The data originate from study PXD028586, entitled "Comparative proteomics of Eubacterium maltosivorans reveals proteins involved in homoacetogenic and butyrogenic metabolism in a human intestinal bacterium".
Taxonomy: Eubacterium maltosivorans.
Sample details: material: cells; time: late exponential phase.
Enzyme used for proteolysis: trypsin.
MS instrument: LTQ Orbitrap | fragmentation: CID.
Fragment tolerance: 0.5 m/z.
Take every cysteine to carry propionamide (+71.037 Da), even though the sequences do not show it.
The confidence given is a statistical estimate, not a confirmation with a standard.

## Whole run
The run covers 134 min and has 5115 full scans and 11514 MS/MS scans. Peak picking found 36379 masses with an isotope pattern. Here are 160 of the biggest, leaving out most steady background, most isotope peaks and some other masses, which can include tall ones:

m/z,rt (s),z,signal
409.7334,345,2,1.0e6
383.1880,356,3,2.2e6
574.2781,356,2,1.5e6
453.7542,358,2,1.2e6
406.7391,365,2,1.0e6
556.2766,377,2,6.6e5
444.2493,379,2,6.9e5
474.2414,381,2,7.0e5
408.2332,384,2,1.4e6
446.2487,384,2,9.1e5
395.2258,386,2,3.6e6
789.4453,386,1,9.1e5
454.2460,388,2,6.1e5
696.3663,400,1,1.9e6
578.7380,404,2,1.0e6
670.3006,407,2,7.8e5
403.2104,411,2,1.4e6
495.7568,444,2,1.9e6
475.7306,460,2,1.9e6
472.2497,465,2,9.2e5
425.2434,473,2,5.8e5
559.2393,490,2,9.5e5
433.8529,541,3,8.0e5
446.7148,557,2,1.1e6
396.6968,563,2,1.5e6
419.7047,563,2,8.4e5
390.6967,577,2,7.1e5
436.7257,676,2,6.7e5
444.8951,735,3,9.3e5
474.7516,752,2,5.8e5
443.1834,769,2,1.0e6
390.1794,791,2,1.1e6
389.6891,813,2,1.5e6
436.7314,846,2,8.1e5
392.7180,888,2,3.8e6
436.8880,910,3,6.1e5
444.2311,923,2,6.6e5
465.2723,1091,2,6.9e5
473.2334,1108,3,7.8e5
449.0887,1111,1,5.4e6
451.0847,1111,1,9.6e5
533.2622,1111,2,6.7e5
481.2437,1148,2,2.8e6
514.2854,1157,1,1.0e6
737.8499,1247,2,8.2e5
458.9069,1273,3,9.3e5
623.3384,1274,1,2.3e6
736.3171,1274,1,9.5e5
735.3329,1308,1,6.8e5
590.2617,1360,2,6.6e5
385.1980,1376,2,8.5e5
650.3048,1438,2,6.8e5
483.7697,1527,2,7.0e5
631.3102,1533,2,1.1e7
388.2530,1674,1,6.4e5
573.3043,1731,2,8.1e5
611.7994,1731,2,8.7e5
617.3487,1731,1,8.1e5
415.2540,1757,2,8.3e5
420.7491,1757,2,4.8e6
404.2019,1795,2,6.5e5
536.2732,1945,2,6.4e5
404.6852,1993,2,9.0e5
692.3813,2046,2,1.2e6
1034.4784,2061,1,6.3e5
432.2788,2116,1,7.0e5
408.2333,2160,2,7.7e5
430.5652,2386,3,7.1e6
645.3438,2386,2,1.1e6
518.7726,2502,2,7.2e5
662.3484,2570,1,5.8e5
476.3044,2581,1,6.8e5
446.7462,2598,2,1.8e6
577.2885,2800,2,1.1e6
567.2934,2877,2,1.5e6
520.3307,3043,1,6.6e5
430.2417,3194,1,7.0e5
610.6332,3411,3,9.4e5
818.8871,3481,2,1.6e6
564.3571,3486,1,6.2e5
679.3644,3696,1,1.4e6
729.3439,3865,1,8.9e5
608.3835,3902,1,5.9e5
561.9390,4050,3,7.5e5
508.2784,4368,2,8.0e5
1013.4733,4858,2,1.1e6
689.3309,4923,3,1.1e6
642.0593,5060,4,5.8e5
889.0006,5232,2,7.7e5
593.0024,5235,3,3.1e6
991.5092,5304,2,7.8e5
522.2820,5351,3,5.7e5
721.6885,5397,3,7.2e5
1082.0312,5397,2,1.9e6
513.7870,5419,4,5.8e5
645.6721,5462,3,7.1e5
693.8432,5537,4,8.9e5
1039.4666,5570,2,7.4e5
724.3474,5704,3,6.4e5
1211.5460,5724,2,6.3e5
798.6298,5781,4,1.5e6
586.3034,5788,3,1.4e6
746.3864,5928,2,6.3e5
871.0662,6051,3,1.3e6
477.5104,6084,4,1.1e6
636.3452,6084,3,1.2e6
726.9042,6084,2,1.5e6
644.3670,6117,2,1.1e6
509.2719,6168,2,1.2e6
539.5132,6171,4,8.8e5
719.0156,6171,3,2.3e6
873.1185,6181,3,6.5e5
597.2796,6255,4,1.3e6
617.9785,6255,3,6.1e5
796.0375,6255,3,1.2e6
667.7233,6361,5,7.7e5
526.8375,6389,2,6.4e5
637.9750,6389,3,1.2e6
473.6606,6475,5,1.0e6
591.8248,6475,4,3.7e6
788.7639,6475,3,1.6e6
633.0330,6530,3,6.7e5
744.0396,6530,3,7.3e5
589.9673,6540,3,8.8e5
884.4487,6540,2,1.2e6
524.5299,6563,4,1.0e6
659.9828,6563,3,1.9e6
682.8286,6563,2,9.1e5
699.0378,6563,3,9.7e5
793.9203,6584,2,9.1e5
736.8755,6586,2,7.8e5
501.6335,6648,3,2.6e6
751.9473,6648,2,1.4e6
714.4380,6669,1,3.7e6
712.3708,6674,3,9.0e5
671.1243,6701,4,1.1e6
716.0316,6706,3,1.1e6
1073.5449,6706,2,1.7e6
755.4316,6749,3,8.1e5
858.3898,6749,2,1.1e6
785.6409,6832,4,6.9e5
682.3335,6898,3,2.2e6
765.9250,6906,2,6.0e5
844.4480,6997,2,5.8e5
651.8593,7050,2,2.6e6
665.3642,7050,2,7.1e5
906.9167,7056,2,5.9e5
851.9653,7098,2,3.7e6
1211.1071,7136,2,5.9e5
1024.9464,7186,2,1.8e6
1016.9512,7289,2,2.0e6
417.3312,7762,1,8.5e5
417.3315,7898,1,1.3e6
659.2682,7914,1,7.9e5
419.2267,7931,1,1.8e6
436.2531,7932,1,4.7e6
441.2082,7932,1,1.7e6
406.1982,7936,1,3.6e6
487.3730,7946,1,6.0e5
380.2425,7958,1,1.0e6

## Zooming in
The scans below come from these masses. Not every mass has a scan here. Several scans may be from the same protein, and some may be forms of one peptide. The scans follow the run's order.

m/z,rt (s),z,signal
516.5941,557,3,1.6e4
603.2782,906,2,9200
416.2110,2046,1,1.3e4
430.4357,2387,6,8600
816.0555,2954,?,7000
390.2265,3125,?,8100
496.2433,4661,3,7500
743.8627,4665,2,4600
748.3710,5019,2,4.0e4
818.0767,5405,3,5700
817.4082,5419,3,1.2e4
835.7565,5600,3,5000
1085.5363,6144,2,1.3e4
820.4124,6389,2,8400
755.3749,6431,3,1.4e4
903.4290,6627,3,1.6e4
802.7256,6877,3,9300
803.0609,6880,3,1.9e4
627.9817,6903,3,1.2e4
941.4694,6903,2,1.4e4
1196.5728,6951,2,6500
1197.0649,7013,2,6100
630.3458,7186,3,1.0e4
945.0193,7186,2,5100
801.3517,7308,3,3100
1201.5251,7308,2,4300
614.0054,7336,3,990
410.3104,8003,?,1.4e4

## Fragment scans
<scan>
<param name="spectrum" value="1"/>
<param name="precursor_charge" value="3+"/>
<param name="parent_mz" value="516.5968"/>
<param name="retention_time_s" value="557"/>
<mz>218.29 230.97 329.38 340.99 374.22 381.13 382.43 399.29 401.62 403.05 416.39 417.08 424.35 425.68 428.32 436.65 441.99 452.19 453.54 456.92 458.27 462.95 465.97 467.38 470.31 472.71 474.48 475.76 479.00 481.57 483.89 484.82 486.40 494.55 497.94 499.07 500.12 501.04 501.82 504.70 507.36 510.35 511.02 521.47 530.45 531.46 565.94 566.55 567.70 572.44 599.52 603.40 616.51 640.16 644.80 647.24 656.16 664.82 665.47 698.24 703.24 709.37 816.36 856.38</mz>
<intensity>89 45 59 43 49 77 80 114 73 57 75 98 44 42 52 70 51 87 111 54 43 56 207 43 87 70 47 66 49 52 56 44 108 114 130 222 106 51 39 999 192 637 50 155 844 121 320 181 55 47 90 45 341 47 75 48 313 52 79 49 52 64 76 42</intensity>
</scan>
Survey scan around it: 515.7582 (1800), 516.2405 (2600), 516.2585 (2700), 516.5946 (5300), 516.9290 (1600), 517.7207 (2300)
Sequence: EGETAEVEVDKGKR selected as M+1 (confidence 99%)
Assigned peaks: 603.40 -> y5, 416.39 -> y7^2, 465.97 -> y8^2, 565.94 -> y10^2, 616.51 -> y11^2, 709.37 -> y13^2, 417.08 -> b4, 399.29 -> b4-H2O, 470.31 -> y4-H2O or b5-H2O, 521.47 -> b10-H2O^2 or y9-H2O^2, 530.45 -> y9^2 or b10^2, 510.35 -> parent-H2O^3

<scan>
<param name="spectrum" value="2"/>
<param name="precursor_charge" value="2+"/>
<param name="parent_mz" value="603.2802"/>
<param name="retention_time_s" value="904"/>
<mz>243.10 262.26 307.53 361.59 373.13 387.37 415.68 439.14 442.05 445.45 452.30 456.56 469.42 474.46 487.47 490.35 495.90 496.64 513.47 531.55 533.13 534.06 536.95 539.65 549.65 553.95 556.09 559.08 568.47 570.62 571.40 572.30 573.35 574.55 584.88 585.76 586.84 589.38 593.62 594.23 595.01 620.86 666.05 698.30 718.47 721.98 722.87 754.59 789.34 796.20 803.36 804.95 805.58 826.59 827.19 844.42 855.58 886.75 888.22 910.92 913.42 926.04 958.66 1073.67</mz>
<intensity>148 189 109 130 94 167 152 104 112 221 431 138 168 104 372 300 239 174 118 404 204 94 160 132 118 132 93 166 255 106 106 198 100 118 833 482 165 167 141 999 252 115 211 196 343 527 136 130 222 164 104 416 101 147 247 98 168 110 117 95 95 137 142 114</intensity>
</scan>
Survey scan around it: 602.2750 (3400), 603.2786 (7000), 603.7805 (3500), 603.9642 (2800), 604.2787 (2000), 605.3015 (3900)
Sequence: EGETAEVEVDK (confidence 99%)
Assigned peaks: 262.26 -> y2, 490.35 -> y4, 589.38 -> y5, 718.47 -> y6, 789.34 -> y7, 698.30 -> b7-H2O, 594.23 -> parent-H2O^2

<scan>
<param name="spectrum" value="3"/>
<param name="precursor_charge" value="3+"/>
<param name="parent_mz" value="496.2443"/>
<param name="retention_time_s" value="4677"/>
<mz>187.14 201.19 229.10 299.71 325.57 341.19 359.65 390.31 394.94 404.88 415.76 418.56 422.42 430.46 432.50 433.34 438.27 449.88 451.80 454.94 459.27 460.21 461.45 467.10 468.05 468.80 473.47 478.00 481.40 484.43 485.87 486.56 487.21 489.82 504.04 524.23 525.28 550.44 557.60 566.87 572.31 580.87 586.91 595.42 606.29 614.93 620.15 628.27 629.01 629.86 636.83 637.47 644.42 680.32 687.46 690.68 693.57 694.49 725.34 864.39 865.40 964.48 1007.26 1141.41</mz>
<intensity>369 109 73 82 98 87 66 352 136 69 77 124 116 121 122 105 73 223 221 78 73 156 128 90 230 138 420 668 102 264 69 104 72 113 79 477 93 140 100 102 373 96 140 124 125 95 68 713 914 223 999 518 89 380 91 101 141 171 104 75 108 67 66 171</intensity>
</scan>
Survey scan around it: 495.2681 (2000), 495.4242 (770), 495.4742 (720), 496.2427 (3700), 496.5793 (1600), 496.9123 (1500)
Sequence: TLEHYYGVFETK (confidence 99%)
Assigned peaks: 524.23 -> y4, 680.32 -> y6, 422.42 -> y7^2, 504.04 -> y8^2, 572.31 -> y9^2, 636.83 -> y10^2, 693.57 -> y11^2, 481.40 -> b4, 644.42 -> b5, 864.39 -> b7, 620.15 -> b10^2, 606.29 -> y5-NH3, 473.47 -> b8-H2O^2, 187.14 -> a2, 525.28 -> y4 M+1

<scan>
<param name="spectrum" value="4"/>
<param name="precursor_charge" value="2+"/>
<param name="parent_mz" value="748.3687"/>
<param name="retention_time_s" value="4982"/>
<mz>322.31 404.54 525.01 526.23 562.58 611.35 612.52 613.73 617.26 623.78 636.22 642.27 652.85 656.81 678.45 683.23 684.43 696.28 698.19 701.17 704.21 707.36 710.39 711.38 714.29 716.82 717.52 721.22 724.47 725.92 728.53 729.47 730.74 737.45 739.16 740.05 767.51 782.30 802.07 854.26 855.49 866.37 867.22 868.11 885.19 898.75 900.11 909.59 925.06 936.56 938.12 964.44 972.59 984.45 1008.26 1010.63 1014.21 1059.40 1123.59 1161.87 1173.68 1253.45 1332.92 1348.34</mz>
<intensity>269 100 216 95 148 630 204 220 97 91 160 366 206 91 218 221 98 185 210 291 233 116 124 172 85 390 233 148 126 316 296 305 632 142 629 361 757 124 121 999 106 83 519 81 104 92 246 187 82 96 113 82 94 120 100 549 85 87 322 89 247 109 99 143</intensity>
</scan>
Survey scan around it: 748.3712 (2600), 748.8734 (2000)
Sequence: ESGVLGVSGVSSDFR (confidence 99%)
Assigned peaks: 322.31 -> y2, 611.35 -> y5, 710.39 -> y6, 767.51 -> y7, 854.26 -> y8, 1010.63 -> y10, 1123.59 -> y11, 562.58 -> y11^2, 642.27 -> b7, 729.47 -> b8, 972.59 -> b11, 936.56 -> y9-NH3, 711.38 -> b8-H2O, 739.16 -> parent-H2O^2, 612.52 -> y5 M+1

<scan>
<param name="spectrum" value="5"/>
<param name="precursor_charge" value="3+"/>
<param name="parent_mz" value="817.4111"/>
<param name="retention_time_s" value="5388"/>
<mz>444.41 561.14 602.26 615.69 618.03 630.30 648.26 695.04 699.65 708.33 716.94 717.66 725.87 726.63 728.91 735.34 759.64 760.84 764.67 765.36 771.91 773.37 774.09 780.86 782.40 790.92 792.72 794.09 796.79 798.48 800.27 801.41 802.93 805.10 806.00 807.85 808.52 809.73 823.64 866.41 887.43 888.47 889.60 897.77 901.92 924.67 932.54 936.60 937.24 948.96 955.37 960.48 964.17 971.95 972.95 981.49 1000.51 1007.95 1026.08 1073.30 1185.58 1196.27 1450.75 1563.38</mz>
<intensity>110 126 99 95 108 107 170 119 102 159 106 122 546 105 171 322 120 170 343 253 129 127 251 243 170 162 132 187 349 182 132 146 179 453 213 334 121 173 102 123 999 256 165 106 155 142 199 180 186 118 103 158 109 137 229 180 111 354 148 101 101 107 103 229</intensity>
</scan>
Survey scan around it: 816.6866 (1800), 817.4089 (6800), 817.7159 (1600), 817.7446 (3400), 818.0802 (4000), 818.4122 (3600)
Sequence: GTFMAASEADRQNALPMGLVDKK (confidence 99%)
Assigned peaks: 602.26 -> y5, 887.43 -> y8, 444.41 -> y8^2, 1000.51 -> y9, 1185.58 -> y11, 735.34 -> y13^2, 936.60 -> y17^2, 971.95 -> y18^2, 1007.95 -> y19^2, 1073.30 -> y20^2, 764.67 -> y21^3, 798.48 -> y22^3, 866.41 -> b9, 1450.75 -> b14, 725.87 -> b14^2, 782.40 -> b15^2, 716.94 -> b14-H2O^2, 773.37 -> y7-NH3 or b15-H2O^2, 981.49 -> b19^2 or b10, 888.47 -> y8 M+1

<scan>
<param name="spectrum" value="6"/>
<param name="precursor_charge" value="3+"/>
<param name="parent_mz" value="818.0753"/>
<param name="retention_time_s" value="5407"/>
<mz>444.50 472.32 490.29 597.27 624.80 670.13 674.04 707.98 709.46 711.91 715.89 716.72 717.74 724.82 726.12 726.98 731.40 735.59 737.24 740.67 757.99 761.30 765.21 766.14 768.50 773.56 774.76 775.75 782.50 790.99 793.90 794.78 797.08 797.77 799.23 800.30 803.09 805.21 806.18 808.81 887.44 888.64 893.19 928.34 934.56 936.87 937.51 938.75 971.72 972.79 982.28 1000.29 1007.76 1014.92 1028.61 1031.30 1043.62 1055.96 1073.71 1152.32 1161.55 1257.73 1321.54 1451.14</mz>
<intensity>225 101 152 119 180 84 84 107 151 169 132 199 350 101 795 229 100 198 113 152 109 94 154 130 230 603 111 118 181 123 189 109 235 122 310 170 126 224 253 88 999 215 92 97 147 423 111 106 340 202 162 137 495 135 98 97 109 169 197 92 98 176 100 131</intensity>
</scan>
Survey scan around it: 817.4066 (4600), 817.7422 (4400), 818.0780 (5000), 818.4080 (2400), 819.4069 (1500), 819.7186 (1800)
Sequence: GTFMAASEADRQNALPMGLVDKK selected as M+2 (confidence 40%) / GTFMAASEADRQN(deam)ALPMGLVDKK selected as M+1 (confidence 25%) / GTFMAASEADRQ(deam)NALPMGLVDKK selected as M+1 (confidence 20%)
Either deamidation, or the instrument picked a heavier isotope.
Assigned peaks (top candidate): 887.44 -> y8, 444.50 -> y8^2, 735.59 -> y13^2, 893.19 -> y16^2, 936.87 -> y17^2, 971.72 -> y18^2, 1007.76 -> y19^2, 715.89 -> y20^3, 726.12 -> b14^2, 782.50 -> b15^2, 1031.30 -> b20^2, 472.32 -> y4-NH3, 490.29 -> b5-H2O

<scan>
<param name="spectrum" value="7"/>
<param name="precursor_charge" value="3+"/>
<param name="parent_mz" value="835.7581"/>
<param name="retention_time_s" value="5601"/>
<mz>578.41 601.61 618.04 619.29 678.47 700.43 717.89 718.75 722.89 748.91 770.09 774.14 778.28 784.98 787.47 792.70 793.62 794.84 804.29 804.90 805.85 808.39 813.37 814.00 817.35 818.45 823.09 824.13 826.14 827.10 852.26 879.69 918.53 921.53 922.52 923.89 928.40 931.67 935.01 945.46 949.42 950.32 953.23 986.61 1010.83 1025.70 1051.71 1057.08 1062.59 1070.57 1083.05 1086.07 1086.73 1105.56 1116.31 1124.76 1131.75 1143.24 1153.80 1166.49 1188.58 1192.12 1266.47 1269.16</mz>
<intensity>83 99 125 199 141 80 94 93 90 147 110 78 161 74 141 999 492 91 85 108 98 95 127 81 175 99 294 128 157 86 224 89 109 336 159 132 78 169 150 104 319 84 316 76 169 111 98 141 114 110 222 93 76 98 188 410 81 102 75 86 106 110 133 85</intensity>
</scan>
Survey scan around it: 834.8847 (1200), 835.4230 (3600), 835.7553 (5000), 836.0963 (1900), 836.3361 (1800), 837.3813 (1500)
Sequence: KKEVDAIHPGYGFLSENPEFAR selected as M+1 (confidence 90%)
Assigned peaks: 619.29 -> y5, 949.42 -> y8, 1062.59 -> y9, 1266.47 -> y11, 792.70 -> y14^2, 953.23 -> y17^2, 1124.76 -> y20^2, 1188.58 -> y21^2, 921.53 -> b8, 922.52 -> b8 M+1, 950.32 -> y8 M+1

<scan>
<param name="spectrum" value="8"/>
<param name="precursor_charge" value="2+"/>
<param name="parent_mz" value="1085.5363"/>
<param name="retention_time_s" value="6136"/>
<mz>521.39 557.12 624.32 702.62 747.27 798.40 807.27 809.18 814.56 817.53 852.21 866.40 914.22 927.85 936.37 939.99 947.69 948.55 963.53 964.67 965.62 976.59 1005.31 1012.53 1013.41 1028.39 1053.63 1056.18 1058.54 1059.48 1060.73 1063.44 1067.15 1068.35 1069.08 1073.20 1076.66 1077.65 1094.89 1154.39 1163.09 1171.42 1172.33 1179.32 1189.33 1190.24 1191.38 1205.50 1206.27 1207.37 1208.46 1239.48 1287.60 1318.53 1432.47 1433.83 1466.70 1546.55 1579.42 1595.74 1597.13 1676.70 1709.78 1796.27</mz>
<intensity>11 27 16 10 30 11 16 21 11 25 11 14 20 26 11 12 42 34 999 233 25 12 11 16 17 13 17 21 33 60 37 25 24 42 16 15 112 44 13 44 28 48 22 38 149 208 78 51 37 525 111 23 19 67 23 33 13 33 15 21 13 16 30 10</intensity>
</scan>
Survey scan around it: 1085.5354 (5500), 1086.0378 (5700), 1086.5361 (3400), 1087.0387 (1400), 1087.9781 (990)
Sequence: SGSTEIYNLEIPGGQYSNLK (confidence 99%)
Assigned peaks: 809.18 -> y7, 963.53 -> y9, 1205.50 -> y11, 1318.53 -> y12, 1432.47 -> y13, 1595.74 -> y14, 1207.37 -> b11, 1546.55 -> b15, 1709.78 -> b16, 1058.54 -> y10-H2O, 1059.48 -> y10-NH3, 557.12 -> b6-H2O, 1189.33 -> b11-H2O, 1190.24 -> b11-NH3, 964.67 -> y9 M+1, 1191.38 -> b11-NH3 M+1, 1208.46 -> b11 M+1

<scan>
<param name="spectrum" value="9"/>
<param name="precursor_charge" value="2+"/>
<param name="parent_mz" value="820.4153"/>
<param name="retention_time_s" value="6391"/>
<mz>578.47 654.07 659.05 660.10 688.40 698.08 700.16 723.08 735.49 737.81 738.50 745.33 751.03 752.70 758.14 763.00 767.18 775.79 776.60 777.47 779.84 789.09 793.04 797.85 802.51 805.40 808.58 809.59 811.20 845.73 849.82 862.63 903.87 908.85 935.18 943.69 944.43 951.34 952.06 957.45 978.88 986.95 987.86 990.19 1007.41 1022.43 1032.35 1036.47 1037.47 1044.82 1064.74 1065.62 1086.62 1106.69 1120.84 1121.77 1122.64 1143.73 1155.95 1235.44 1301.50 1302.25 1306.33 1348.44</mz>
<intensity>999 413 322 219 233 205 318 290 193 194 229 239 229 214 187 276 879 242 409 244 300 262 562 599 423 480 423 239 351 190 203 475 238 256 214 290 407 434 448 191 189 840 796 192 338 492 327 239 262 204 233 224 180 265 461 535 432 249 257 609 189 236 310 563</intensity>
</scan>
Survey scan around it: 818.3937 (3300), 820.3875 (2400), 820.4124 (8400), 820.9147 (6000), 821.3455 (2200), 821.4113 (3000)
Sequence: YQLLDMDTETVLAK (confidence 90%)
Assigned peaks: 1007.41 -> y9, 1235.44 -> y11, 1348.44 -> y12, 811.20 -> parent-H2O^2

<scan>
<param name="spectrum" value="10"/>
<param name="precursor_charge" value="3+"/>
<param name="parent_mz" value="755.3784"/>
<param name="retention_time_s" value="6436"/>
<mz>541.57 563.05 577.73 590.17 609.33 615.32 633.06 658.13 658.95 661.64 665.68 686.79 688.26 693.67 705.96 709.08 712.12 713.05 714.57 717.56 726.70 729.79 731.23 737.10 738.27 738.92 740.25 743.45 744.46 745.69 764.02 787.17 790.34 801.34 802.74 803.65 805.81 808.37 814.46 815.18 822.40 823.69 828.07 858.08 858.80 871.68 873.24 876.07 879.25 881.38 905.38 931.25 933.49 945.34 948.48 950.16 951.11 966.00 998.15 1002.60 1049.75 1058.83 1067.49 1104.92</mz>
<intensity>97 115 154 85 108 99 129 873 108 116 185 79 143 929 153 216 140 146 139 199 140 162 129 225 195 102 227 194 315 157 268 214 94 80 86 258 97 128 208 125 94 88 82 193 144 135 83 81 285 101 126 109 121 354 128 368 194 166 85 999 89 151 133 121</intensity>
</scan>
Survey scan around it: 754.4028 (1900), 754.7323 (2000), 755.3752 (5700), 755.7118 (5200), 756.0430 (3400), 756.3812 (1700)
Sequence: MEDCSELAPLHNPANLIGIR (confidence 99%)
Assigned peaks: 658.13 -> y12^2, 693.67 -> y13^2, 814.46 -> y15^2, 858.08 -> y16^2, 945.34 -> y17^2, 1002.60 -> y18^2, 879.25 -> b7, 950.16 -> b8, 790.34 -> b14^2, 951.11 -> b8 M+1

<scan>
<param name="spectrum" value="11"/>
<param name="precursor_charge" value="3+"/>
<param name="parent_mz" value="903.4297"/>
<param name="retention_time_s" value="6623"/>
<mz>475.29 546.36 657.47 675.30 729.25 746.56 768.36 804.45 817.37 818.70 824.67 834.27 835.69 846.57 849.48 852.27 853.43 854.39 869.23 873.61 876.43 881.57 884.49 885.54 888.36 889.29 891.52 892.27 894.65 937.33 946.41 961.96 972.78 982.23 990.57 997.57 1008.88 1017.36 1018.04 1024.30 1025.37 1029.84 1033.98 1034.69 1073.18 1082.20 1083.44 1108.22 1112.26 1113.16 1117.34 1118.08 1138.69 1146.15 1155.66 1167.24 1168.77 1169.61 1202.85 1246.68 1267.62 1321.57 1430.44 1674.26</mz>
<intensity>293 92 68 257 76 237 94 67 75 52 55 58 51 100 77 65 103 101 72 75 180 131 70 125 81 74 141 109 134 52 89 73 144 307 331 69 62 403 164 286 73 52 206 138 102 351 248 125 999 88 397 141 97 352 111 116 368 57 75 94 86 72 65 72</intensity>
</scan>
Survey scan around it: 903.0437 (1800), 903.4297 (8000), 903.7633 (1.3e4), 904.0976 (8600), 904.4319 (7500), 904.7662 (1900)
Sequence: ESGVLGVSGVSSDFRDVEAAAEAGNER (confidence 99%)
Assigned peaks: 475.29 -> y4, 546.36 -> y5, 675.30 -> y6, 746.56 -> y7, 817.37 -> y8, 888.36 -> y9, 869.23 -> y16^2, 961.96 -> y18^2, 990.57 -> y19^2, 1033.98 -> y20^2, 1112.26 -> y22^2, 1168.77 -> y23^2, 1246.68 -> y25^2, 885.54 -> b10, 1321.57 -> b14, 846.57 -> b17^2, 946.41 -> b19^2, 982.23 -> b20^2, 1082.20 -> b22^2, 1117.34 -> b23^2, 1146.15 -> b24^2, 1267.62 -> b26^2, 657.47 -> y6-H2O, 1073.18 -> b22-H2O^2, 768.36 -> b9-H2O or y14^2, 972.78 -> b11 or b20-H2O^2, 1017.36 -> y10 or b21^2

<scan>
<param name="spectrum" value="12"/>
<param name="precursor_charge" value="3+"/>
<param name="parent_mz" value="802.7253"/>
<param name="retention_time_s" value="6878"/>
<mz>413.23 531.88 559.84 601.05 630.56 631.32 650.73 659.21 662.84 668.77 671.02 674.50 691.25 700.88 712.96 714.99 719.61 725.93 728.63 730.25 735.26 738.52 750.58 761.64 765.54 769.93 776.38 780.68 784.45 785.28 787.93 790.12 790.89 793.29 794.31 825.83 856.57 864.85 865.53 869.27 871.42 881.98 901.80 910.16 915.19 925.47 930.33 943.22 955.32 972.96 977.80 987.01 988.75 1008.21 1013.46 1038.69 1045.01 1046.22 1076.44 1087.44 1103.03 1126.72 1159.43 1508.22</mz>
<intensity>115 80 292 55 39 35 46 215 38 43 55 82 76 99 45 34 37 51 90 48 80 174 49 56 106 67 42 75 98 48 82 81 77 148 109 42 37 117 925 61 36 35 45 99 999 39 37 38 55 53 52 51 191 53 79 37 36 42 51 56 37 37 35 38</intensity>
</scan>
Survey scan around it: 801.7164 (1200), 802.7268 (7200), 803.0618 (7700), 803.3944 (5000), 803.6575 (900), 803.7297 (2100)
Sequence: EGEDFVEAETVEEANKLLAQGK (confidence 90%)
Assigned peaks: 871.42 -> y8, 601.05 -> y11^2, 700.88 -> y13^2, 765.54 -> y14^2, 865.53 -> y16^2, 915.19 -> y17^2, 988.75 -> y18^2, 1046.22 -> y19^2, 413.23 -> b4-H2O, 659.21 -> b6-H2O or b12-H2O^2

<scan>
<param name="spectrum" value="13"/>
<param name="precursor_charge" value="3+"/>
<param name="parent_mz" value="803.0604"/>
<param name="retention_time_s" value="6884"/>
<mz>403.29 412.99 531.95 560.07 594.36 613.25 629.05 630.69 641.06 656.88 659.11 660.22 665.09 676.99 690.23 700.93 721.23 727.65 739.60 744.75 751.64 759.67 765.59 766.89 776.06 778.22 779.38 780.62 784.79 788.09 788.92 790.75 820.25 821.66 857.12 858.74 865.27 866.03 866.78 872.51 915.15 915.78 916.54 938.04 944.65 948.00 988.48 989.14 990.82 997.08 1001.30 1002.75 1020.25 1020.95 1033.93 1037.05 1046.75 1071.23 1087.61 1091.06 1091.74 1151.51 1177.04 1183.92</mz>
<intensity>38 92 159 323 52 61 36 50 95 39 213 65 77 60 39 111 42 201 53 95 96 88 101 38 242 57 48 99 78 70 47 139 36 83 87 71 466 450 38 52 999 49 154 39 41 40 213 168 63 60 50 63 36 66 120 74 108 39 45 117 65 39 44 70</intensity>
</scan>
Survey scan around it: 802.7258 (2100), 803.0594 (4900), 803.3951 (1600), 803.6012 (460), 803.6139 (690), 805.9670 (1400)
Sequence: EGEDFVEAETVEEANKLLAQGK selected as M+1 (confidence 80%) / EGEDFVEAETVEEAN(deam)KLLAQGK (confidence 5%)
Either deamidation, or the instrument picked a heavier isotope.
Assigned peaks (top candidate): 403.29 -> y4, 700.93 -> y13^2, 765.59 -> y14^2, 865.27 -> y16^2, 915.15 -> y17^2, 412.99 -> b4-H2O, 560.07 -> b5-H2O, 988.48 -> y18^2 or b9-H2O

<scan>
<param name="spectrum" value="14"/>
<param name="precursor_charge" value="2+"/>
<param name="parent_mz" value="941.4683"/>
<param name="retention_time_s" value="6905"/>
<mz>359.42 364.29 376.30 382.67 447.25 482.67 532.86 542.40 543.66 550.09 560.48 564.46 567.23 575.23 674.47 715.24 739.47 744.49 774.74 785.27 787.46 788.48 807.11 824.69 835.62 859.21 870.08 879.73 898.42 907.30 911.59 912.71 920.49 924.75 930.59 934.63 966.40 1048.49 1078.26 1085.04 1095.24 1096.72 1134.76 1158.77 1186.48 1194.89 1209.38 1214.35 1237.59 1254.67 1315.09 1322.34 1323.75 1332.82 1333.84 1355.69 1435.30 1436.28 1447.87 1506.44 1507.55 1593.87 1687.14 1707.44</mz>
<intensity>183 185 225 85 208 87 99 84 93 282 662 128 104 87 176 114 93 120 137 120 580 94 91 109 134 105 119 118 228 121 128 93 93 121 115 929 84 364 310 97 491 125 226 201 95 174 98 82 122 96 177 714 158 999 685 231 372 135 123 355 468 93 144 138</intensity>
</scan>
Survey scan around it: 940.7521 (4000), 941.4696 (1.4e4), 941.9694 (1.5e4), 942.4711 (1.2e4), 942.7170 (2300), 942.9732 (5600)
Sequence: AYEADPTSIFGGIIASNR (confidence 99%)
Assigned peaks: 376.30 -> y3, 447.25 -> y4, 560.48 -> y5, 787.46 -> y8, 934.63 -> y9, 1134.76 -> y11, 1332.82 -> y13, 1447.87 -> y14, 824.69 -> y16^2, 364.29 -> b3, 550.09 -> b5, 1095.24 -> b10, 1209.38 -> b12, 1593.87 -> b16, 542.40 -> y5-H2O, 788.48 -> y8 M+1, 1333.84 -> y13 M+1

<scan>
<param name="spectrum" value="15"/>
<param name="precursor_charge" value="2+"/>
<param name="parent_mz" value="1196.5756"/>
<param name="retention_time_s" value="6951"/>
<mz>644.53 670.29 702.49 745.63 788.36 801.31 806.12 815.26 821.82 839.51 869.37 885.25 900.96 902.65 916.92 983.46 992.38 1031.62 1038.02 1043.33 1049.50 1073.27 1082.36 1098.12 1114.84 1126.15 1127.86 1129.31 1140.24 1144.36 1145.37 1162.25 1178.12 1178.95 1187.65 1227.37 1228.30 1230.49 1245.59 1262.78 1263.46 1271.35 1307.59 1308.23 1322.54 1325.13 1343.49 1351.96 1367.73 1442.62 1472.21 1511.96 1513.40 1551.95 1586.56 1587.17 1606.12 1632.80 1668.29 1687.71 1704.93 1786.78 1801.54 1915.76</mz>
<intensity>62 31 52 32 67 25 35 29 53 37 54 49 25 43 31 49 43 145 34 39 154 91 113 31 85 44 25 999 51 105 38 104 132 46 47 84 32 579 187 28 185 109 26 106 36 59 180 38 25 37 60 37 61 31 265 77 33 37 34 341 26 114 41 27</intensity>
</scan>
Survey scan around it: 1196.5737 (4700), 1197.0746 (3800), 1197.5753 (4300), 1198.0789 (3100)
Sequence: LDTGNGFTGGEITPYYDSLLMK (confidence 90%)
Assigned peaks: 869.37 -> y7, 1129.31 -> y9, 1230.49 -> y10, 1586.56 -> y14, 1687.71 -> y15, 1082.36 -> y20^2, 806.12 -> b8, 1049.50 -> b11, 1162.25 -> b12, 1263.46 -> b13, 1801.54 -> b17, 788.36 -> b8-H2O, 1144.36 -> b12-H2O, 1245.59 -> b13-H2O, 1343.49 -> y11 or b14-NH3, 1187.65 -> parent-H2O^2

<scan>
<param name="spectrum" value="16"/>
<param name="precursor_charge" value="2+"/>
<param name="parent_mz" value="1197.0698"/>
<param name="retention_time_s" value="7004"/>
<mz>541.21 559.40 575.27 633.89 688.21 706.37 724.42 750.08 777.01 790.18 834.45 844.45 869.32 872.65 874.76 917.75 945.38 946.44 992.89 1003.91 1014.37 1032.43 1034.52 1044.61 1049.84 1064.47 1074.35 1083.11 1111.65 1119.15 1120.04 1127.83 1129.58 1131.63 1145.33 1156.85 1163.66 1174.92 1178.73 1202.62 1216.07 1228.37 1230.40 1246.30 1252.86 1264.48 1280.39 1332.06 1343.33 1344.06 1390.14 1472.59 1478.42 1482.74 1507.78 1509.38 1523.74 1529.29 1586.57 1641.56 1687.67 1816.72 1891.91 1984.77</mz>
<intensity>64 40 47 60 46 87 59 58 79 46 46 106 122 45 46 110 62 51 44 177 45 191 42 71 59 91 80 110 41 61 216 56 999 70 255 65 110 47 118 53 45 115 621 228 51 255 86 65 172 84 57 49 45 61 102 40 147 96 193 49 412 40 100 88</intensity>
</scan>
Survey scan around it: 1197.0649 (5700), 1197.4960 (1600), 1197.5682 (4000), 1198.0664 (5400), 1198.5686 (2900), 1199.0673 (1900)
Compared with scan 15, this peptide measures about 0.99 Da heavier. The peaks in common include that scan's y7, y9, y10 and y14.
Sequence: LDTGN(deam)GFTGGEITPYYDSLLMK (confidence 95%)
Assigned peaks: 869.32 -> y7, 1032.43 -> y8, 1129.58 -> y9, 1230.40 -> y10, 1472.59 -> y12, 1586.57 -> y14, 844.45 -> y15^2, 917.75 -> y16^2, 1891.91 -> y17, 1003.91 -> y18^2, 1083.11 -> y20^2, 559.40 -> b6, 1163.66 -> b12, 1264.48 -> b13, 1014.37 -> y8-H2O, 1816.72 -> y16-H2O, 541.21 -> b6-H2O, 790.18 -> b8-NH3, 1145.33 -> b12-H2O, 1246.30 -> b13-H2O, 1984.77 -> b19-H2O, 706.37 -> y6 or b7, 1343.33 -> y11 or b14-H2O, 1687.67 -> y15 or b16

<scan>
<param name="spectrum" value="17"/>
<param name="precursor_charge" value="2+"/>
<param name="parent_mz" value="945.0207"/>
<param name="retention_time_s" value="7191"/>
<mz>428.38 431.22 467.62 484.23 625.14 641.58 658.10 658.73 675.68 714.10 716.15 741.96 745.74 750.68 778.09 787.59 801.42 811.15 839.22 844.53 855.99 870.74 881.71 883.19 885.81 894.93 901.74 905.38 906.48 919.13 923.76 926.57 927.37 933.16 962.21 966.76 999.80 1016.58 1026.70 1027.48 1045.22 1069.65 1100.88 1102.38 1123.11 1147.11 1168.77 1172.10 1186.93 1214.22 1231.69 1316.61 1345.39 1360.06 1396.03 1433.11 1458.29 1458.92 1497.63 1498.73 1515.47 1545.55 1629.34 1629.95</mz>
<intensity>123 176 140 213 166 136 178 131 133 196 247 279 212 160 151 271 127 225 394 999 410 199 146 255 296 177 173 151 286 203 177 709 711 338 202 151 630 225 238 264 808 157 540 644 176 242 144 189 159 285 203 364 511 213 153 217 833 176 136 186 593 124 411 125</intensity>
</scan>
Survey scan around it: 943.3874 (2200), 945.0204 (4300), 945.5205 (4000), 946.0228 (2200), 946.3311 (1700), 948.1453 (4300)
Sequence: FVSLTAAELLGENIGNLK (confidence 90%)
Assigned peaks: 431.22 -> y4, 658.10 -> y6, 778.09 -> y15^2, 1045.22 -> b10, 1102.38 -> b11, 1345.39 -> b13, 1458.29 -> b14, 1515.47 -> b15, 1497.63 -> b15-H2O

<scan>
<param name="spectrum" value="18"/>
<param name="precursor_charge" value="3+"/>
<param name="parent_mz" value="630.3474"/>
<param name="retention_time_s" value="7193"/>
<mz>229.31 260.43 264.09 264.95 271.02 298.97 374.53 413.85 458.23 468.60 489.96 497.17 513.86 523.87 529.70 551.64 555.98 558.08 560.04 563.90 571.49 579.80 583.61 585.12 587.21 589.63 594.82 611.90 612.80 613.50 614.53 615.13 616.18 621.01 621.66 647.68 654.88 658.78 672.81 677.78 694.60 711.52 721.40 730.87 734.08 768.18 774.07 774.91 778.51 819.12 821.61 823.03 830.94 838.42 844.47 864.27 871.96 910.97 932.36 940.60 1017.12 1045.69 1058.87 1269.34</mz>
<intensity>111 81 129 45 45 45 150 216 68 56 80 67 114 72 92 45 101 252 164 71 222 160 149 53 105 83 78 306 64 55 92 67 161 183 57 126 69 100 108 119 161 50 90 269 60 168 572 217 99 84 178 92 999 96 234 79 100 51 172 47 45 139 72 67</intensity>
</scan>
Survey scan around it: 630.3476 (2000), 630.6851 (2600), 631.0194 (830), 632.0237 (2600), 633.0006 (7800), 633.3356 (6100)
Sequence: FVSLTAAELLGENIGNLK (confidence 99%)
Assigned peaks: 260.43 -> y2, 374.53 -> y3, 844.47 -> y8, 778.51 -> y15^2, 932.36 -> b9, 1045.69 -> b10, 940.60 -> y9-NH3, 229.31 -> b2-H2O, 871.96 -> b17^2 or y17^2

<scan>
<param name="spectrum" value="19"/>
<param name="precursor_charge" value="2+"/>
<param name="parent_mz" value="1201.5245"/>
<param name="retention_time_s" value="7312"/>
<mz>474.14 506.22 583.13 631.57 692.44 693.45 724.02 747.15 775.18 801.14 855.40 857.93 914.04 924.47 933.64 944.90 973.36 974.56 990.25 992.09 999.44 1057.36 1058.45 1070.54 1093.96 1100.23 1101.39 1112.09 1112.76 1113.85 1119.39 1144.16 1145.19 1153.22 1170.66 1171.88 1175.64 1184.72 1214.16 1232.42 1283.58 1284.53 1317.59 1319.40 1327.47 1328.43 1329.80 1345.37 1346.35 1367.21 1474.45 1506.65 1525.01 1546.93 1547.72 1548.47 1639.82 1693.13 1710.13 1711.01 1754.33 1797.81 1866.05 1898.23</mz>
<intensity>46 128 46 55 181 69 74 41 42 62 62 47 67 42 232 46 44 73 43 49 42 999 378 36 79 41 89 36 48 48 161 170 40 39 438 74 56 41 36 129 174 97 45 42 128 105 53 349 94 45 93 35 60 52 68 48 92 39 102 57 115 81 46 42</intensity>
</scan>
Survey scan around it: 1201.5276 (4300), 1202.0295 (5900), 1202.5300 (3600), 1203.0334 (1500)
Sequence: DTGMNEDDLQLISDYWETTR (confidence 99%)
Assigned peaks: 506.22 -> y4, 692.44 -> y5, 855.40 -> y6, 1057.36 -> y8, 1170.66 -> y9, 1283.58 -> y10, 1639.82 -> y13, 999.44 -> y16^2, 1144.16 -> y19^2, 1119.39 -> b10, 1232.42 -> b11, 1345.37 -> b12, 1547.72 -> b14, 1506.65 -> y12-H2O, 933.64 -> y15-H2O^2, 973.36 -> b9-H2O, 1101.39 -> b10-H2O, 1327.47 -> b12-H2O, 1317.59 -> a12, 693.45 -> y5 M+1, 1058.45 -> y8 M+1, 1284.53 -> y10 M+1, 1328.43 -> b12-H2O M+1, 1346.35 -> b12 M+1

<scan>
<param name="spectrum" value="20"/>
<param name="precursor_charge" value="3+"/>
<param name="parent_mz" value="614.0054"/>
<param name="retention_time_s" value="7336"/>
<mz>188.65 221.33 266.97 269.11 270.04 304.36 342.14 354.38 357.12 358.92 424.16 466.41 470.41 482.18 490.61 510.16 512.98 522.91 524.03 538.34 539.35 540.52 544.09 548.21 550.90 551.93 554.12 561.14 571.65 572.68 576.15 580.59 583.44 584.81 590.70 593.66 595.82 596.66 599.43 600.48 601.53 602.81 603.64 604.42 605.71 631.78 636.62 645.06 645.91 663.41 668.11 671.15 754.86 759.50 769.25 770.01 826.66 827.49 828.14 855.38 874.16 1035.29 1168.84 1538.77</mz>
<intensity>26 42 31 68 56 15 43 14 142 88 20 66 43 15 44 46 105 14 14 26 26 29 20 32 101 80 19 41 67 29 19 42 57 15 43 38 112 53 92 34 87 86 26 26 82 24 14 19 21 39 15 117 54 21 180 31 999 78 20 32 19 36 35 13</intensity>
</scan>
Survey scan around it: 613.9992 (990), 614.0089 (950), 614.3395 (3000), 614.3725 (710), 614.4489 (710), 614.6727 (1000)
Sequence: no reliable match

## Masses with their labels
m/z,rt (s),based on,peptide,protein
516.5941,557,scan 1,EGETAEVEVDKGKR selected as M+1,Pyruvate carboxylase (A0A4V1GMD1)
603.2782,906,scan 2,EGETAEVEVDK,Pyruvate carboxylase (A0A4V1GMD1)
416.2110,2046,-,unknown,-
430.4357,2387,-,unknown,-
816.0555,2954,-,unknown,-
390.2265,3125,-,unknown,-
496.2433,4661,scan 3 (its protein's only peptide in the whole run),TLEHYYGVFETK,Class II fructose-bisphosphate aldolase (A0A2A5TGE2) (rests on one peptide)
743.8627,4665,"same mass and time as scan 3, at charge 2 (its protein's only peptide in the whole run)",TLEHYYGVFETK,Class II fructose-bisphosphate aldolase (A0A2A5TGE2) (rests on one peptide)
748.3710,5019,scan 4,ESGVLGVSGVSSDFR,ackA
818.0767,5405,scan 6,GTFMAASEADRQNALPMGLVDKK selected as M+2 (uncertain),NAD(P)-dependent oxidoreductase (A0A2A5TG94)
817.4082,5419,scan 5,GTFMAASEADRQNALPMGLVDKK,NAD(P)-dependent oxidoreductase (A0A2A5TG94)
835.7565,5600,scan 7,KKEVDAIHPGYGFLSENPEFAR selected as M+1,Pyruvate carboxylase (A0A4V1GMD1)
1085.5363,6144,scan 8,SGSTEIYNLEIPGGQYSNLK,Pyruvate carboxylase (A0A4V1GMD1)
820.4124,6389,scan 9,YQLLDMDTETVLAK,ackA
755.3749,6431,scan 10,MEDCSELAPLHNPANLIGIR,ackA
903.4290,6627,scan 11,ESGVLGVSGVSSDFRDVEAAAEAGNER,ackA
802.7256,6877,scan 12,EGEDFVEAETVEEANKLLAQGK,NAD(P)-dependent oxidoreductase (A0A2A5TG94)
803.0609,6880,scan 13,EGEDFVEAETVEEANKLLAQGK selected as M+1 (uncertain),NAD(P)-dependent oxidoreductase (A0A2A5TG94)
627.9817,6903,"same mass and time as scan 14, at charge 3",AYEADPTSIFGGIIASNR,purH
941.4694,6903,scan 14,AYEADPTSIFGGIIASNR,purH
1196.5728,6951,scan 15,LDTGNGFTGGEITPYYDSLLMK,Pyruvate carboxylase (A0A4V1GMD1)
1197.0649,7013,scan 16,LDTGN(deam)GFTGGEITPYYDSLLMK,Pyruvate carboxylase (A0A4V1GMD1)
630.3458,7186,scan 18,FVSLTAAELLGENIGNLK,ackA
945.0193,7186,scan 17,FVSLTAAELLGENIGNLK,ackA
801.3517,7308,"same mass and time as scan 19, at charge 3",DTGMNEDDLQLISDYWETTR,Pyruvate carboxylase (A0A4V1GMD1)
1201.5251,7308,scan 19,DTGMNEDDLQLISDYWETTR,Pyruvate carboxylase (A0A4V1GMD1)
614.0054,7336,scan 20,unknown,-
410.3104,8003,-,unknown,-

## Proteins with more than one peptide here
- Scans 1, 2, 7, 8, 15, 16 and 19: 6 peptides of Pyruvate carboxylase (CPZ25_016565, A0A4V1GMD1). These scans cover residues 75-96, 377-398, 787-806, 818-837 and 1006-1019 of its 1142 residues.
- Scans 4, 9, 10, 11, 17 and 18: 5 peptides of Acetate kinase (ackA, A0A4P9CFG8). These scans cover residues 15-28, 113-132, 186-203 and 270-296 of its 396 residues.
- Scans 5, 6, 12 and 13: 2 peptides of NAD(P)-dependent oxidoreductase (CPZ25_004675, A0A2A5TG94). These scans cover residues 66-87 and 373-395 of its 433 residues.